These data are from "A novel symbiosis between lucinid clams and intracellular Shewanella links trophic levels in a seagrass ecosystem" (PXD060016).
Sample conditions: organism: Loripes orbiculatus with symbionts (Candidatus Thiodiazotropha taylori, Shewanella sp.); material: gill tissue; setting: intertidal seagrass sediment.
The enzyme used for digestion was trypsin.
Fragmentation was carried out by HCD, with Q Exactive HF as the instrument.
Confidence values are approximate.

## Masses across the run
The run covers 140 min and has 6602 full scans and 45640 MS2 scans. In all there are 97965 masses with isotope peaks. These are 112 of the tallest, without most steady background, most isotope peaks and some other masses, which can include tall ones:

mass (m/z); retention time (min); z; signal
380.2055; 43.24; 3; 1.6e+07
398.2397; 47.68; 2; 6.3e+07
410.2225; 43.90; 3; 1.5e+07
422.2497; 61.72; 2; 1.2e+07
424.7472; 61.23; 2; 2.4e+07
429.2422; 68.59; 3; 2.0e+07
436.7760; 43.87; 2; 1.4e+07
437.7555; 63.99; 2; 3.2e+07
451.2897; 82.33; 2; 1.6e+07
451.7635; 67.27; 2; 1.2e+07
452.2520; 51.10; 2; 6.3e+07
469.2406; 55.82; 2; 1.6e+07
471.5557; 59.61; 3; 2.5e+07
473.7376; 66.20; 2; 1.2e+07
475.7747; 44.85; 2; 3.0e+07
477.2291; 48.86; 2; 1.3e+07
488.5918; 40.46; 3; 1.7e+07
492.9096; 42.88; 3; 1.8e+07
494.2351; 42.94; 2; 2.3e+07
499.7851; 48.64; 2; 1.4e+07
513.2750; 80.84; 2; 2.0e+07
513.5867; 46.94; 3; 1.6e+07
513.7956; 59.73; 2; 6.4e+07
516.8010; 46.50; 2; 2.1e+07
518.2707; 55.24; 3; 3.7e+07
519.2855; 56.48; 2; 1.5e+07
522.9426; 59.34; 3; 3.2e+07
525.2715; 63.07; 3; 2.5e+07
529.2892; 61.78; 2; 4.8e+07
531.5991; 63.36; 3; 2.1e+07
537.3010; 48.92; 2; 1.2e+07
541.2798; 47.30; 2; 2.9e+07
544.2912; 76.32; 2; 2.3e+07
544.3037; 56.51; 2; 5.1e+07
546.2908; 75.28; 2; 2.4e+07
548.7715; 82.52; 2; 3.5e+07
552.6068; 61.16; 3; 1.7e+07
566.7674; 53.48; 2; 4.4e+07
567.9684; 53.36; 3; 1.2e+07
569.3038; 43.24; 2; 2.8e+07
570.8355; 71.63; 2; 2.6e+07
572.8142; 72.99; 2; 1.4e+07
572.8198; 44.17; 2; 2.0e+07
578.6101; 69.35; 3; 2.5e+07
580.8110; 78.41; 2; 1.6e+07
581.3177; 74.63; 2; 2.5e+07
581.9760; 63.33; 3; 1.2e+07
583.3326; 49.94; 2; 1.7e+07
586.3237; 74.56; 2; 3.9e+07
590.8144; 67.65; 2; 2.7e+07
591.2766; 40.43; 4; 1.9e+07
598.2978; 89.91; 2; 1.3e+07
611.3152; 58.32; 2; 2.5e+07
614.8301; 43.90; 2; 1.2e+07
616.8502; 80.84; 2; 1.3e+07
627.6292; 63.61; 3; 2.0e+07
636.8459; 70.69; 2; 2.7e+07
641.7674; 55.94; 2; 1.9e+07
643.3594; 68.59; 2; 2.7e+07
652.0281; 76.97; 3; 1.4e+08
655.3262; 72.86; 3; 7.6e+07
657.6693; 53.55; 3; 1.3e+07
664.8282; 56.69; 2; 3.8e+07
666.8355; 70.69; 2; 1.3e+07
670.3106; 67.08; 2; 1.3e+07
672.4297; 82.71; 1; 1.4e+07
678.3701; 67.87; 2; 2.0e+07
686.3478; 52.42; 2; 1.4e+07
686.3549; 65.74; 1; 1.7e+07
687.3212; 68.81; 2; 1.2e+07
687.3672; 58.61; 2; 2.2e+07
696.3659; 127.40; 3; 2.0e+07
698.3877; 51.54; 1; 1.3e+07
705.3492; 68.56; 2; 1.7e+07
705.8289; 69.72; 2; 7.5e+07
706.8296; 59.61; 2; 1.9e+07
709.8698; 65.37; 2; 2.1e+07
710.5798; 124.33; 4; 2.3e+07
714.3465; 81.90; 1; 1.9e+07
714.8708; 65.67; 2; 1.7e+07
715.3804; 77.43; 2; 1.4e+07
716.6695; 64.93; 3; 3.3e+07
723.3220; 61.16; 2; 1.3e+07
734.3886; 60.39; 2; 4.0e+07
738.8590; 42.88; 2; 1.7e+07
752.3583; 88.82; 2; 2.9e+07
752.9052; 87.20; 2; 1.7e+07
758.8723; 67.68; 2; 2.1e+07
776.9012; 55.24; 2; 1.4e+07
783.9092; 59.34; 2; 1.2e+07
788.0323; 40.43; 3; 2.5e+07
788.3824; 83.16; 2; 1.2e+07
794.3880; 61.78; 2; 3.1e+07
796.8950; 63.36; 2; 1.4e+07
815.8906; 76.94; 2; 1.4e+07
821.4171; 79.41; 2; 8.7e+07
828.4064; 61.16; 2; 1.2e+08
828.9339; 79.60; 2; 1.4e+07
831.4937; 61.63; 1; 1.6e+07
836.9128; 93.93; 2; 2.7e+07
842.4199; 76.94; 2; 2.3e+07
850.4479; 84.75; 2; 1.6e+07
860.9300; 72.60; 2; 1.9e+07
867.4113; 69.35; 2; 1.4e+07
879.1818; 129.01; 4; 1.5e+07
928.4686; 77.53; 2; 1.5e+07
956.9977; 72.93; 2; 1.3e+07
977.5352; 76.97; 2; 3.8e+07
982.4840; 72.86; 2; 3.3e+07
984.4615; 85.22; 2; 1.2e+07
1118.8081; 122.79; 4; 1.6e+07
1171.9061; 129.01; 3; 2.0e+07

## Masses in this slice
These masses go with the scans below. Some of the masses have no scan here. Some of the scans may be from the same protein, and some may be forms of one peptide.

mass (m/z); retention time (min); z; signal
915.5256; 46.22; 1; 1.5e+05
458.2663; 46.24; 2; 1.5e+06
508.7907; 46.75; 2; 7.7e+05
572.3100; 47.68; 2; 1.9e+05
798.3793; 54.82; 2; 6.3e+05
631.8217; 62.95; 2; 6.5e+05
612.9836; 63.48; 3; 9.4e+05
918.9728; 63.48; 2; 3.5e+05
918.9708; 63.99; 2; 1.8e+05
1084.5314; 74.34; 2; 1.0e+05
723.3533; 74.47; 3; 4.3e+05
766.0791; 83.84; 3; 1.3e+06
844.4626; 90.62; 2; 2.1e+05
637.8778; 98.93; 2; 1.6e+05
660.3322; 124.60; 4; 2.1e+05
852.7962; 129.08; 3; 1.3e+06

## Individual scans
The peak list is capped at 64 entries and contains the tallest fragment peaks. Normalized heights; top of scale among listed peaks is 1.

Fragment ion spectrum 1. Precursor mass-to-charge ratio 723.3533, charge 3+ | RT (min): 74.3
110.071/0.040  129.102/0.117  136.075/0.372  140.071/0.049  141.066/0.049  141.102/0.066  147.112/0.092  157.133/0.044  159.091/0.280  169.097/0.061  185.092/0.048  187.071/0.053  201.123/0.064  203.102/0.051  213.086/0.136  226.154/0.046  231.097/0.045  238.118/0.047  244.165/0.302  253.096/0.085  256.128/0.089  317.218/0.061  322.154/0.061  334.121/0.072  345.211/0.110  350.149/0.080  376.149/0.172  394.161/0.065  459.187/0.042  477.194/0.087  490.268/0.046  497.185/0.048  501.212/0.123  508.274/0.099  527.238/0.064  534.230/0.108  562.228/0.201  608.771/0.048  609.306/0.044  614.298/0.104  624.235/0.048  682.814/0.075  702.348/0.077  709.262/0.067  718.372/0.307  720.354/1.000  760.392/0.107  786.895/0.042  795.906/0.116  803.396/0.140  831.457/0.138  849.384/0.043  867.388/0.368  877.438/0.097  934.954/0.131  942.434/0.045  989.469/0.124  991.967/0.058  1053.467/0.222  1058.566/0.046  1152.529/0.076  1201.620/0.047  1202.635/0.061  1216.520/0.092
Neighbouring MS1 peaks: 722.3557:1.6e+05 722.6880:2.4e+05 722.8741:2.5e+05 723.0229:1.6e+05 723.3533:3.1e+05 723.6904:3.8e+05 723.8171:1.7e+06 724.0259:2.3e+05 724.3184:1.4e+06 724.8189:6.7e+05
Possible sequences:
1. ADIDYATSESHTQYGVIGIK | 90%
Explained peaks: 110.071 [immonium H], 129.102 [y1-H2O], 136.075 [immonium Y], 147.112 [y1], 187.071 [b2], 317.218 [y3], 760.392 [y14^2+], 786.895 [y15-H2O^2+], 795.906 [y15^2+], 877.438 [y16^2+], 934.954 [y17^2+]
Probable co-eluting peptide: ETYWM(+15.99)PDYTPK (2+), giving 231.097 [b2], 244.165 [y2], 345.211 [y3], 394.161 [b3], 508.274 [y4], 720.354 [y6], 867.388 [y7], 1053.467 [y8]

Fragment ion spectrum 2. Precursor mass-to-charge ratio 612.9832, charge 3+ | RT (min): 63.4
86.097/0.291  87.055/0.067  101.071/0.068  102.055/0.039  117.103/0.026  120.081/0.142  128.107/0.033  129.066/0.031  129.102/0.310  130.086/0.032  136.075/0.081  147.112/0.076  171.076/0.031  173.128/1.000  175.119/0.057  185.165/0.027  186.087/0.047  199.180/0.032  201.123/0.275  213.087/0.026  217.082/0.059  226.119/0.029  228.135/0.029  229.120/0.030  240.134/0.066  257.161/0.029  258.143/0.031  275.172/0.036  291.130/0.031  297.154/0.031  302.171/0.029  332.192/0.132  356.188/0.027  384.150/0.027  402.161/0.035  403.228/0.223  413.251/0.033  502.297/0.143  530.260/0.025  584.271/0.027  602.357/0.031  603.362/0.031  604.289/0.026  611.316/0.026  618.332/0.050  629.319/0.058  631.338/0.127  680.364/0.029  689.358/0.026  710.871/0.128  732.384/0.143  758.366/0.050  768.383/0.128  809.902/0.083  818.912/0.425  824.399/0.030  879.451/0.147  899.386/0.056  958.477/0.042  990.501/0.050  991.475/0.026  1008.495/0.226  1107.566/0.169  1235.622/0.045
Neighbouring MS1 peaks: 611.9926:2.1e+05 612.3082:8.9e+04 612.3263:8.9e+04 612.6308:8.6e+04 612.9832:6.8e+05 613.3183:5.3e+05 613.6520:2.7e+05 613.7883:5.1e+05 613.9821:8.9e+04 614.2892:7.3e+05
Possible sequences:
1. SLTDGQKVEFTEVAGQK | 99%
Explained peaks: 86.097 [immonium L/I], 101.071 [immonium Q], 102.055 [immonium E], 120.081 [immonium F], 129.066 [int. AG], 129.102 [y1-H2O], 130.086 [y1-NH3], 147.112 [y1], 173.128 [a2], 186.087 [int. GQ], 201.123 [b2], 217.082 [int. TD], 228.135 [int. VAG], 229.120 [int. VE], 257.161 [y2-H2O], 258.143 [y2-NH3], 275.172 [y2], 302.171 [b3], 332.192 [y3], 356.188 [int. VAGQ], 402.161 [int. TDGQ], 403.228 [y4], 413.251 [int. GQKV], 502.297 [y5], 584.271 [b6-H2O], 618.332 [y11^2+], 631.338 [y6], 710.871 [y13^2+], 732.384 [y7], 768.383 [y14^2+], 809.902 [y15-H2O^2+], 818.912 [y15^2+], 879.451 [y8], 958.477 [b9], 991.475 [y9-NH3], 1008.495 [y9], 1107.566 [y10]

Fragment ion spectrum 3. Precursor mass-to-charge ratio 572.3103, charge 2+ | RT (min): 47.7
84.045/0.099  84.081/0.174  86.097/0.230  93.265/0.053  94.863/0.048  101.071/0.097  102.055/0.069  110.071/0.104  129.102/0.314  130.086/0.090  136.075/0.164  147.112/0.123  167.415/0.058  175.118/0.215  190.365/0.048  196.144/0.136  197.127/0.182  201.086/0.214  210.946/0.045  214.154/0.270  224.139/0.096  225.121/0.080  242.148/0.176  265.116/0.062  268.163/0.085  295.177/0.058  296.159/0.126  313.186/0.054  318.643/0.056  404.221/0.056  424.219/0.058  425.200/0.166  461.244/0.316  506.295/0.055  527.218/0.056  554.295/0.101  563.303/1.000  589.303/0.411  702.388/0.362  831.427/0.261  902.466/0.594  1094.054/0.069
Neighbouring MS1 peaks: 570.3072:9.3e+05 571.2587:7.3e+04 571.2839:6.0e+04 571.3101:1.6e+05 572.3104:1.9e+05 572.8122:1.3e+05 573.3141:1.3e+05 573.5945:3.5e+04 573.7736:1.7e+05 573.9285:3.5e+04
Possible sequences:
1. QLAELQGQTR | 99%
Explained peaks: 84.045 [immonium E-H2O], 86.097 [immonium L/I], 101.071 [a1], 102.055 [immonium E], 175.118 [y1], 201.086 [int. AE], 214.154 [a2], 224.139 [b2-H2O], 225.121 [b2-NH3], 242.148 [b2], 295.177 [b3-H2O], 296.159 [b3-NH3], 313.186 [b3], 404.221 [y3], 424.219 [b4-H2O], 425.200 [b4-NH3], 461.244 [y4], 563.303 [precursor-H2O^2+], 589.303 [y5], 702.388 [y6], 831.427 [y7], 902.466 [y8]

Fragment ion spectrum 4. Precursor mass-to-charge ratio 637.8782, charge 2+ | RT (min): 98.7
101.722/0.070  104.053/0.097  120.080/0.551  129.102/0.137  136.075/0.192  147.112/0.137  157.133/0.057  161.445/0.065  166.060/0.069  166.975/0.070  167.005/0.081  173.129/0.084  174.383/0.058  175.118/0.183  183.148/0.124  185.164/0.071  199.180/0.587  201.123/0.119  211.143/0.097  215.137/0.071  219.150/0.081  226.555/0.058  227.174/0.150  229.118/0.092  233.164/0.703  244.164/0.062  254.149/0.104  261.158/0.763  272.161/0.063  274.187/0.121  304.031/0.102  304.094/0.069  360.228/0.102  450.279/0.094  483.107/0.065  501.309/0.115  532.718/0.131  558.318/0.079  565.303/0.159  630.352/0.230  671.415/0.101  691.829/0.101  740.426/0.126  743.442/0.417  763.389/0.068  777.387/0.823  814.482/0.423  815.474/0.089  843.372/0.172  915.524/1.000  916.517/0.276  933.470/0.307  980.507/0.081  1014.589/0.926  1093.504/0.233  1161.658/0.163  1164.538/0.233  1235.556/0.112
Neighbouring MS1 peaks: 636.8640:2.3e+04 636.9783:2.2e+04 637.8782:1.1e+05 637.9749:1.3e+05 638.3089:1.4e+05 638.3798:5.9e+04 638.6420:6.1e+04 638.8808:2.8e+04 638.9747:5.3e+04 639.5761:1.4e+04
Possible sequences:
1. IFVTALEQVVR | 99%
Explained peaks: 120.080 [immonium F], 173.129 [int. VT-CO], 175.118 [y1], 201.123 [int. VT], 233.164 [a2], 254.149 [int. VTA-H2O], 261.158 [b2], 272.161 [int. VTA], 274.187 [y2], 360.228 [b3], 501.309 [y4], 630.352 [y5], 743.442 [y6], 814.482 [y7], 915.524 [y8], 1014.589 [y9], 1161.658 [y10]

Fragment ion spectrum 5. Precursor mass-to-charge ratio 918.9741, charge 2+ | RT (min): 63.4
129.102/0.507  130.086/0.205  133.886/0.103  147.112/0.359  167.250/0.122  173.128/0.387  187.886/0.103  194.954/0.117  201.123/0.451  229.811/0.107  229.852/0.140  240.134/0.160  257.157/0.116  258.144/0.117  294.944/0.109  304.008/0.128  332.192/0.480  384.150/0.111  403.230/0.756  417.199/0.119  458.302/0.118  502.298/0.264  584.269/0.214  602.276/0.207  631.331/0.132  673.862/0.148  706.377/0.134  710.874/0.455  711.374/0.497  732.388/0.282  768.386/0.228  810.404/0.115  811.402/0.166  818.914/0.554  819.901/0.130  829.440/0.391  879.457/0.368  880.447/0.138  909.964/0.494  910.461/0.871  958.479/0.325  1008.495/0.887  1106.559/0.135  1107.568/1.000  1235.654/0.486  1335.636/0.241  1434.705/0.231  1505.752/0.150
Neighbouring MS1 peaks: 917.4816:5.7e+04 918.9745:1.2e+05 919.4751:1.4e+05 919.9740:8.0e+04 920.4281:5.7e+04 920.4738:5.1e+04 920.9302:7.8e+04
The same neutral mass as scan 2, in a different charge state and at about the same time. The peaks in common include that scan's y6, y7, y8, y9, y10, y13^2+, y14^2+ and y15^2+.
Possible sequences:
1. SLTDGQKVEFTEVAGQK | 99%
Explained peaks: 129.102 [y1-H2O], 130.086 [y1-NH3], 147.112 [y1], 173.128 [a2], 201.123 [b2], 258.144 [y2-NH3], 332.192 [y3], 403.230 [y4], 417.199 [b4], 502.298 [y5], 584.269 [b6-H2O], 602.276 [b6], 631.331 [y6], 710.874 [y13^2+], 711.374 [y13^2+ M+1], 732.388 [y7], 768.386 [y14^2+], 810.404 [y15-NH3^2+], 818.914 [y15^2+], 829.440 [b8], 879.457 [y8], 909.964 [precursor-H2O^2+], 910.461 [precursor-NH3^2+], 958.479 [b9], 1008.495 [y9], 1107.568 [y10], 1235.654 [y11], 1335.636 [b12], 1434.705 [b13], 1505.752 [b14]

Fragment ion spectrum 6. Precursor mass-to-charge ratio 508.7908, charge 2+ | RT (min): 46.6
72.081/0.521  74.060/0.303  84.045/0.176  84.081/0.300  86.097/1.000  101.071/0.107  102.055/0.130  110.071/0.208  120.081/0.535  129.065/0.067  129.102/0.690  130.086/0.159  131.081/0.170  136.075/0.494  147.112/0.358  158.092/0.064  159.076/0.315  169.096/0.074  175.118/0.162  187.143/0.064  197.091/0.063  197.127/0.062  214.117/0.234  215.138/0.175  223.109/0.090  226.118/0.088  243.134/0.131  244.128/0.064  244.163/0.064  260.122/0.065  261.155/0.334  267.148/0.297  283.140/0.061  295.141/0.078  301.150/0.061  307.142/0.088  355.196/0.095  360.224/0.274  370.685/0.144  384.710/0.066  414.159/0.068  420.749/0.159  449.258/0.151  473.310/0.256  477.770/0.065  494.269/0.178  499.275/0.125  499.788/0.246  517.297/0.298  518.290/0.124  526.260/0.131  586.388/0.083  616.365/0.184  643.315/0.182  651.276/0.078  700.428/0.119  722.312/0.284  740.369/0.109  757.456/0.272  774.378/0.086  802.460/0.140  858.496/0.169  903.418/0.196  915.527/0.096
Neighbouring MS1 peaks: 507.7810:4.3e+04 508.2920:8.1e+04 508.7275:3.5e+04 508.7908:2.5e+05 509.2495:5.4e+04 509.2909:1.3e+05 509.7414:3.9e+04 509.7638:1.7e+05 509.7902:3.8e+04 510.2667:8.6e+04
Possible sequences:
1. TGTGNIIVNK | 99%
Explained peaks: 72.081 [immonium V], 74.060 [a1], 84.081 [immonium K-NH3], 86.097 [immonium L/I], 129.102 [y1-H2O], 130.086 [y1-NH3], 131.081 [a2], 147.112 [y1], 159.076 [b2], 214.117 [int. VN], 244.128 [y2-NH3], 260.122 [b3], 261.155 [y2], 360.224 [y3], 414.159 [b5-NH3], 420.749 [y8-H2O^2+], 449.258 [y9-H2O^2+], 473.310 [y4], 499.788 [precursor-H2O^2+], 526.260 [b6-H2O], 586.388 [y5], 700.428 [y6], 757.456 [y7], 858.496 [y8], 915.527 [y9]

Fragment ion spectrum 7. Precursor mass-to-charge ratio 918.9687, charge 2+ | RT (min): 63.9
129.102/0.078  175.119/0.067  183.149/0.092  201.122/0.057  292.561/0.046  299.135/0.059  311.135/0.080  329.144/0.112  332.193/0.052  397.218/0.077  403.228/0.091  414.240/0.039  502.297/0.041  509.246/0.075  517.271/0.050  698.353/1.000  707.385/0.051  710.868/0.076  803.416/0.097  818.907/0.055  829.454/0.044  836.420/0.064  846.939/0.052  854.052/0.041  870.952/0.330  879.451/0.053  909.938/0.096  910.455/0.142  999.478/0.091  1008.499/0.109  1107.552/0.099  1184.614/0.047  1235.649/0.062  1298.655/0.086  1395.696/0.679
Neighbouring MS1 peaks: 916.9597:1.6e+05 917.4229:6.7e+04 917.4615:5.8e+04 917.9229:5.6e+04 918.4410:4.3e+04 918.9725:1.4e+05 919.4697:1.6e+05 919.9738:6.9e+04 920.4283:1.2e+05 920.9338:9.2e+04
The same neutral mass as scan 2, at another charge and at about the same time. Shared peaks include that scan's y3, y4, y5, y8, y9, y10, y13^2+ and y15^2+.
Possible sequences:
1. SLTDGQKVEFTEVAGQK | 99%
Explained peaks: 129.102 [y1-H2O], 201.122 [b2], 332.193 [y3], 403.228 [y4], 502.297 [y5], 710.868 [y13^2+], 818.907 [y15^2+], 829.454 [b8], 879.451 [y8], 910.455 [precursor-NH3^2+], 1008.499 [y9], 1107.552 [y10], 1235.649 [y11]

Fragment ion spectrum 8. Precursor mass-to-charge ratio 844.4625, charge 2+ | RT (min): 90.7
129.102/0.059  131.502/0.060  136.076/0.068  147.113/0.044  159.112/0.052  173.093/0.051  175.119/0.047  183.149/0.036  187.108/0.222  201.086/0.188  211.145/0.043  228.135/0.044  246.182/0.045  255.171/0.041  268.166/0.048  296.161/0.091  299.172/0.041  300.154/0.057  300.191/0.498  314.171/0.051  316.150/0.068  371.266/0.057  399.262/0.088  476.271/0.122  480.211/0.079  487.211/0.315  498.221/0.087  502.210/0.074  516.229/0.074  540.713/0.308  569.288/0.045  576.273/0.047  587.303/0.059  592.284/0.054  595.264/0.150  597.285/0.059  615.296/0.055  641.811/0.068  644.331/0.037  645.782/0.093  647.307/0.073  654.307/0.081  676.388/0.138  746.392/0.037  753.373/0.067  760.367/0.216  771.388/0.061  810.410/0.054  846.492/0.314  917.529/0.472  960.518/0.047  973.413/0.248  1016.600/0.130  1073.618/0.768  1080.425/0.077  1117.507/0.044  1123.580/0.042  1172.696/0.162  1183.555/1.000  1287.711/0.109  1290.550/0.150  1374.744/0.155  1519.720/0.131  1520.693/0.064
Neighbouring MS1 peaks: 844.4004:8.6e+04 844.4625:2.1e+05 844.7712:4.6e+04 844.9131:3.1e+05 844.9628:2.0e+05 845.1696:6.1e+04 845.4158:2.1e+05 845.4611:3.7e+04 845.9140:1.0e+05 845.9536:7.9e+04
Possible sequences:
1. EALSDVGVAGITVTEVK | 99%
Explained peaks: 129.102 [y1-H2O], 147.113 [y1], 173.093 [a2], 201.086 [b2], 228.135 [int. GVA], 246.182 [y2], 296.161 [b3-H2O], 314.171 [b3], 316.150 [int. LSD], 476.271 [y4], 498.221 [b5-H2O], 516.229 [b5], 587.303 [a6], 597.285 [b6-H2O], 615.296 [b6], 654.307 [b7-H2O], 676.388 [y6], 753.373 [b8-H2O], 771.388 [b8], 846.492 [y8], 917.529 [y9], 1016.600 [y10], 1073.618 [y11], 1172.696 [y12], 1287.711 [y13], 1374.744 [y14]

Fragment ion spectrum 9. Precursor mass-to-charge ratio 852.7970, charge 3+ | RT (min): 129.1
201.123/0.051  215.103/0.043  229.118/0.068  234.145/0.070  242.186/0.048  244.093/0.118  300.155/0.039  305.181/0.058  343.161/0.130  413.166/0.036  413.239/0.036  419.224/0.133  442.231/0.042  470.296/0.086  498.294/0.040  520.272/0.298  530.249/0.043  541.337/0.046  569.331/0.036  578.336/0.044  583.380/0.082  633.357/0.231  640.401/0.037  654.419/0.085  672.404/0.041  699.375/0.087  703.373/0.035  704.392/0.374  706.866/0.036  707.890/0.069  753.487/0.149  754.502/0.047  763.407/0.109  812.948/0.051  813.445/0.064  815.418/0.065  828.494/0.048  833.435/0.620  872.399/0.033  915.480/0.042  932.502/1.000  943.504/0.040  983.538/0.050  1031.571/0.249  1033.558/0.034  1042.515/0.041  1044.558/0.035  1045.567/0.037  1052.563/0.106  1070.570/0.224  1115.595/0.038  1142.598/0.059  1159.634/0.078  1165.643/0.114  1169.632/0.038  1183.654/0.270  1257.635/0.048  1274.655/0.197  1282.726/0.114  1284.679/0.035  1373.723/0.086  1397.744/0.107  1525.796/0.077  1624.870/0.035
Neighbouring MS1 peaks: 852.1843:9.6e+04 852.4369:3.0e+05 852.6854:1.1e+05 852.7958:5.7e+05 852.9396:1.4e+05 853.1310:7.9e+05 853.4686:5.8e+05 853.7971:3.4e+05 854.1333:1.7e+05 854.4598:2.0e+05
Possible sequences:
1. IKVEIAVDDSIVDQVVEAITNASK | 99%
Explained peaks: 201.123 [int. SI], 215.103 [int. VD], 229.118 [int. VE], 234.145 [y2], 242.186 [b2], 244.093 [int. DQ], 300.155 [int. VEA], 305.181 [y3], 343.161 [int. VDQ], 413.239 [int. VEIA], 419.224 [y4], 442.231 [int. VDQV], 470.296 [b4], 520.272 [y5], 583.380 [b5], 633.357 [y6], 654.419 [b6], 699.375 [b13^2+], 704.392 [y7], 753.487 [b7], 763.407 [b14^2+], 812.948 [b15^2+], 813.445 [b15^2+ M+1], 815.418 [y8-H2O], 833.435 [y8], 915.480 [y9-NH3], 932.502 [y9], 983.538 [b9], 1031.571 [y10], 1052.563 [b10-H2O], 1070.570 [b10], 1142.598 [y11-NH3], 1159.634 [y11], 1165.643 [b11-H2O], 1183.654 [b11], 1257.635 [y12-NH3], 1274.655 [y12], 1282.726 [b12], 1373.723 [y13], 1397.744 [b13], 1525.796 [b14], 1624.870 [b15]

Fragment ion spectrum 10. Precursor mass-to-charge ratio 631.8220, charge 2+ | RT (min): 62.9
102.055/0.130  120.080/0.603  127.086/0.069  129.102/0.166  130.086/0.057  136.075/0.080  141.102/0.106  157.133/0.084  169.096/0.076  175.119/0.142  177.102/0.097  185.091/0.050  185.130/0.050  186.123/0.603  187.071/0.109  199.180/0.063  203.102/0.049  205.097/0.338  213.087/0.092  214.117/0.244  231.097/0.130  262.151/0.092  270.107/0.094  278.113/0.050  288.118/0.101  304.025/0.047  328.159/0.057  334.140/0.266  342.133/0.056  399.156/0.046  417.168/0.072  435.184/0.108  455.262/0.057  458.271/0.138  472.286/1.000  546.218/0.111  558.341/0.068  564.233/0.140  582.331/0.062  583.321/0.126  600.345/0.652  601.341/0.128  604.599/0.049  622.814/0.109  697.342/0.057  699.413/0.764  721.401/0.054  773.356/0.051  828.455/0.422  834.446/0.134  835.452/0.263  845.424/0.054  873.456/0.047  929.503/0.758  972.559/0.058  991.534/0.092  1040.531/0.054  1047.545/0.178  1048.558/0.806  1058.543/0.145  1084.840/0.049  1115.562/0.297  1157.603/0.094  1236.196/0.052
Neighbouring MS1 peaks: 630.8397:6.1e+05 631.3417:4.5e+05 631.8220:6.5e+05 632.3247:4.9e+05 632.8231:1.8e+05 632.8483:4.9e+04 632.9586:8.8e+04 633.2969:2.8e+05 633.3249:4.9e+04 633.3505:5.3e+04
Possible sequences:
1. FGETEVQPLSR | 99%
Explained peaks: 102.055 [immonium E], 120.080 [immonium F], 175.119 [y1], 177.102 [a2], 187.071 [int. GE], 203.102 [int. ET-CO], 205.097 [b2], 213.087 [int. ET-H2O], 231.097 [int. ET], 262.151 [y2], 270.107 [int. GET-H2O], 288.118 [int. GET], 334.140 [b3], 435.184 [b4], 455.262 [y4-NH3], 472.286 [y4], 546.218 [b5-H2O], 564.233 [b5], 582.331 [y5-H2O], 583.321 [y5-NH3], 600.345 [y5], 622.814 [precursor-H2O^2+], 699.413 [y6], 828.455 [y7], 929.503 [y8], 1040.531 [y9-H2O], 1058.543 [y9], 1115.562 [y10]

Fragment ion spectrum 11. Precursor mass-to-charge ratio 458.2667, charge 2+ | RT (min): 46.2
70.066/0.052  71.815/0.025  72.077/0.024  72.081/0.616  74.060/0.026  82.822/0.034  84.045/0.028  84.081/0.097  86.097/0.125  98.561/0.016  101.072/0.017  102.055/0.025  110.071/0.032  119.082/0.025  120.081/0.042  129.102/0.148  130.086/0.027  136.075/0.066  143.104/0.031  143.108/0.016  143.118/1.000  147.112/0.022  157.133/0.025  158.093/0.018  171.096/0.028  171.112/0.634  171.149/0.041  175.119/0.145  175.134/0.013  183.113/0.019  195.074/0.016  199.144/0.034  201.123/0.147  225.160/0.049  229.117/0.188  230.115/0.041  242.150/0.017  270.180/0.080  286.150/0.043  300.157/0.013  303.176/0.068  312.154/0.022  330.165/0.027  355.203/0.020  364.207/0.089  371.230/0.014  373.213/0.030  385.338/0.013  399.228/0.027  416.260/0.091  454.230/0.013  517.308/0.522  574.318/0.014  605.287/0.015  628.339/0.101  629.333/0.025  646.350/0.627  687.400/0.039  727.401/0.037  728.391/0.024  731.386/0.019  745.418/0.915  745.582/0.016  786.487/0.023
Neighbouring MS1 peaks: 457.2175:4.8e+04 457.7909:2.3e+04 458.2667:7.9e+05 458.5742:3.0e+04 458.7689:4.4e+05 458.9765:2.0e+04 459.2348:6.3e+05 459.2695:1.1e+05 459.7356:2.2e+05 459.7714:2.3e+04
Possible sequences:
1. AVVETIQR | 98%
Explained peaks: 72.081 [immonium V], 74.060 [immonium T], 84.045 [immonium E-H2O], 86.097 [immonium L/I], 101.072 [immonium Q], 102.055 [immonium E], 143.118 [a2], 158.093 [y1-NH3], 171.112 [b2], 171.149 [int. VV-CO], 175.119 [y1], 199.144 [int. VV], 201.123 [int. VE-CO], 229.117 [int. VE], 242.150 [int. IQ], 270.180 [b3], 286.150 [y2-NH3], 303.176 [y2], 312.154 [int. VET-H2O], 330.165 [int. VET], 364.207 [y6-H2O^2+], 373.213 [y6^2+], 416.260 [y3], 517.308 [y4], 628.339 [y5-H2O], 646.350 [y5], 727.401 [y6-H2O], 728.391 [y6-NH3], 745.418 [y6]

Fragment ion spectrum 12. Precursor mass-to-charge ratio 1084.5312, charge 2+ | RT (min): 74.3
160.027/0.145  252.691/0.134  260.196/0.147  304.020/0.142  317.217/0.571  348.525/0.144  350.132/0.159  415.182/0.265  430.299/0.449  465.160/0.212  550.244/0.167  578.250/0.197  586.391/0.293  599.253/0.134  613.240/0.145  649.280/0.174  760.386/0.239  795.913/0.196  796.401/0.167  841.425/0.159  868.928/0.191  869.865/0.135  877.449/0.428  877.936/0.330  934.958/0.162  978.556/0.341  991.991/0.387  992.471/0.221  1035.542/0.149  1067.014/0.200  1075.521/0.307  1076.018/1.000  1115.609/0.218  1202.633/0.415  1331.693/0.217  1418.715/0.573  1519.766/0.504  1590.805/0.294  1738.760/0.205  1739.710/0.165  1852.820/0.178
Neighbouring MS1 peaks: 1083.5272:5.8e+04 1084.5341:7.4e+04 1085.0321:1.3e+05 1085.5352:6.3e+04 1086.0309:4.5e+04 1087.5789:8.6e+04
The same neutral mass as scan 1, at another charge and at about the same time. Shared peaks include scan 1's y3, y14^2+, y15^2+, y16^2+ and y17^2+.
Possible sequences:
1. ADIDYATSESHTQYGVIGIK | 99%
Explained peaks: 260.196 [y2], 317.217 [y3], 350.132 [int. DYA], 415.182 [b4], 430.299 [y4], 578.250 [b5], 586.391 [y6], 649.280 [b6], 760.386 [y14^2+], 795.913 [y15^2+], 868.928 [y16-NH3^2+], 869.865 [b16^2+], 877.449 [y16^2+], 934.958 [y17^2+], 978.556 [y9], 1075.521 [precursor-H2O^2+], 1076.018 [precursor-NH3^2+], 1115.609 [y10], 1202.633 [y11], 1331.693 [y12], 1418.715 [y13], 1519.766 [y14], 1590.805 [y15], 1738.760 [b16]

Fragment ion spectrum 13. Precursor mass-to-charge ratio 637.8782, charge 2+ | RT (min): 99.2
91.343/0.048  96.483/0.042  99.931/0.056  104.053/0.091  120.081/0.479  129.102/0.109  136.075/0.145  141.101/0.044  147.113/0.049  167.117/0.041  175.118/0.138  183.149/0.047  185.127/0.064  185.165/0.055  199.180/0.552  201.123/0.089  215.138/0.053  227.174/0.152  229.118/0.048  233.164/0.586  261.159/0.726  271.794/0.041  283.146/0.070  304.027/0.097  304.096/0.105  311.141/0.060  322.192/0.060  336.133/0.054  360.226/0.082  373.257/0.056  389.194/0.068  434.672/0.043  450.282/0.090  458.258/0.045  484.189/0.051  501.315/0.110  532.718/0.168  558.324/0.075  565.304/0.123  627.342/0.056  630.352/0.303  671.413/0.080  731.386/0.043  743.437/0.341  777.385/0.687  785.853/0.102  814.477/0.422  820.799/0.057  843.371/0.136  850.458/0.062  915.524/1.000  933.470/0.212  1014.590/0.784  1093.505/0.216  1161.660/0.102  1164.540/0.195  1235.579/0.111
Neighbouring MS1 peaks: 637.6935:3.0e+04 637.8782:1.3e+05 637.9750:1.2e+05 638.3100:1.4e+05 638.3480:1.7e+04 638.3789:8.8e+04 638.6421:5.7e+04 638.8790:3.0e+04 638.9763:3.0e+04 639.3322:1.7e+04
Same precursor as scan 4 and at about the same time. Shared peaks include that scan's y1, y4, y5, y6, y7, y8, y9 and y10.
Possible sequences:
1. IFVTALEQVVR | 99%
Explained peaks: 120.081 [immonium F], 175.118 [y1], 185.127 [int. AL], 201.123 [int. VT], 233.164 [a2], 261.159 [b2], 360.226 [b3], 373.257 [y3], 501.315 [y4], 630.352 [y5], 743.437 [y6], 814.477 [y7], 915.524 [y8], 1014.590 [y9], 1161.660 [y10]

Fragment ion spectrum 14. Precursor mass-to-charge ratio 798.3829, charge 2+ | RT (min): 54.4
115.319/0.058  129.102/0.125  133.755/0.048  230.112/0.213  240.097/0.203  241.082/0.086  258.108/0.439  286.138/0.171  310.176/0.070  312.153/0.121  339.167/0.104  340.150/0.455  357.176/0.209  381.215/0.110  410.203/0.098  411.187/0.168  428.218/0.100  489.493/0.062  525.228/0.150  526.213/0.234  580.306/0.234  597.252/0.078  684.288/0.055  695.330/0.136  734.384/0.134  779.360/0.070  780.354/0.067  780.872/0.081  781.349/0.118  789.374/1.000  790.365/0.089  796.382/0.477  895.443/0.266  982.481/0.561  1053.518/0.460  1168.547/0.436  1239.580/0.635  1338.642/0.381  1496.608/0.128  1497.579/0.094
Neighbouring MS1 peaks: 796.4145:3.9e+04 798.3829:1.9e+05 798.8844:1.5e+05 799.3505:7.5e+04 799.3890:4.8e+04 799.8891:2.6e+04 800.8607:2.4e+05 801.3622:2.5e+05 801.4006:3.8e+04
Possible sequences:
1. QEVADASVTDAQAYK | 99%
Explained peaks: 129.102 [y1-H2O], 230.112 [a2], 240.097 [b2-H2O], 241.082 [b2-NH3], 258.108 [b2], 286.138 [int. VAD], 310.176 [y2], 339.167 [b3-H2O], 340.150 [b3-NH3], 357.176 [b3], 381.215 [y3], 410.203 [b4-H2O], 411.187 [b4-NH3], 428.218 [b4], 525.228 [b5-H2O], 526.213 [b5-NH3], 580.306 [y5], 597.252 [b6-NH3], 684.288 [b7-NH3], 695.330 [y6], 779.360 [y7-NH3], 789.374 [precursor-H2O^2+], 796.382 [y7], 895.443 [y8], 982.481 [y9], 1053.518 [y10], 1168.547 [y11], 1239.580 [y12], 1338.642 [y13]

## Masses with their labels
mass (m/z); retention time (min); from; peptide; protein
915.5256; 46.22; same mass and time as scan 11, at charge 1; AVVETIQR; -
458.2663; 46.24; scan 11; AVVETIQR; -
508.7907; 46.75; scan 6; TGTGNIIVNK; -
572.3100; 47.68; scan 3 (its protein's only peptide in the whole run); QLAELQGQTR; ppiD (rests on one peptide)
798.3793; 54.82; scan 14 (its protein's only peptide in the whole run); QEVADASVTDAQAYK; Iron-containing redox enzyme family protein (A0A9E4K982) (rests on one peptide)
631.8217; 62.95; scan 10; FGETEVQPLSR; -
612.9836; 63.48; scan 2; SLTDGQKVEFTEVAGQK; Cold-shock protein (A0A9E4T8C7)
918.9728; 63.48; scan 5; SLTDGQKVEFTEVAGQK; Cold-shock protein (A0A9E4T8C7)
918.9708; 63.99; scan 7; SLTDGQKVEFTEVAGQK; Cold-shock protein (A0A9E4T8C7)
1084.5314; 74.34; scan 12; ADIDYATSESHTQYGVIGIK; -
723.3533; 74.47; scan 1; ADIDYATSESHTQYGVIGIK; -
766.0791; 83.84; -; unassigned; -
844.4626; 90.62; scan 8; EALSDVGVAGITVTEVK; P-II family nitrogen regulator (A0A9E4N881)
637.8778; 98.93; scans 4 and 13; IFVTALEQVVR; P-II family nitrogen regulator (A0A9E4N881)
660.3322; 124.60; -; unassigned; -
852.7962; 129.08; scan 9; IKVEIAVDDSIVDQVVEAITNASK; P-II family nitrogen regulator (A0A9E4N881)

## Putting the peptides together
- Scans 4, 8, 9 and 13: 3 peptides of P-II family nitrogen regulator (JAZ07_23210, A0A9E4N881, Candidatus Thiodiazotropha). These scans cover residues 18-34, 59-82 and 91-101 of its 112 residues.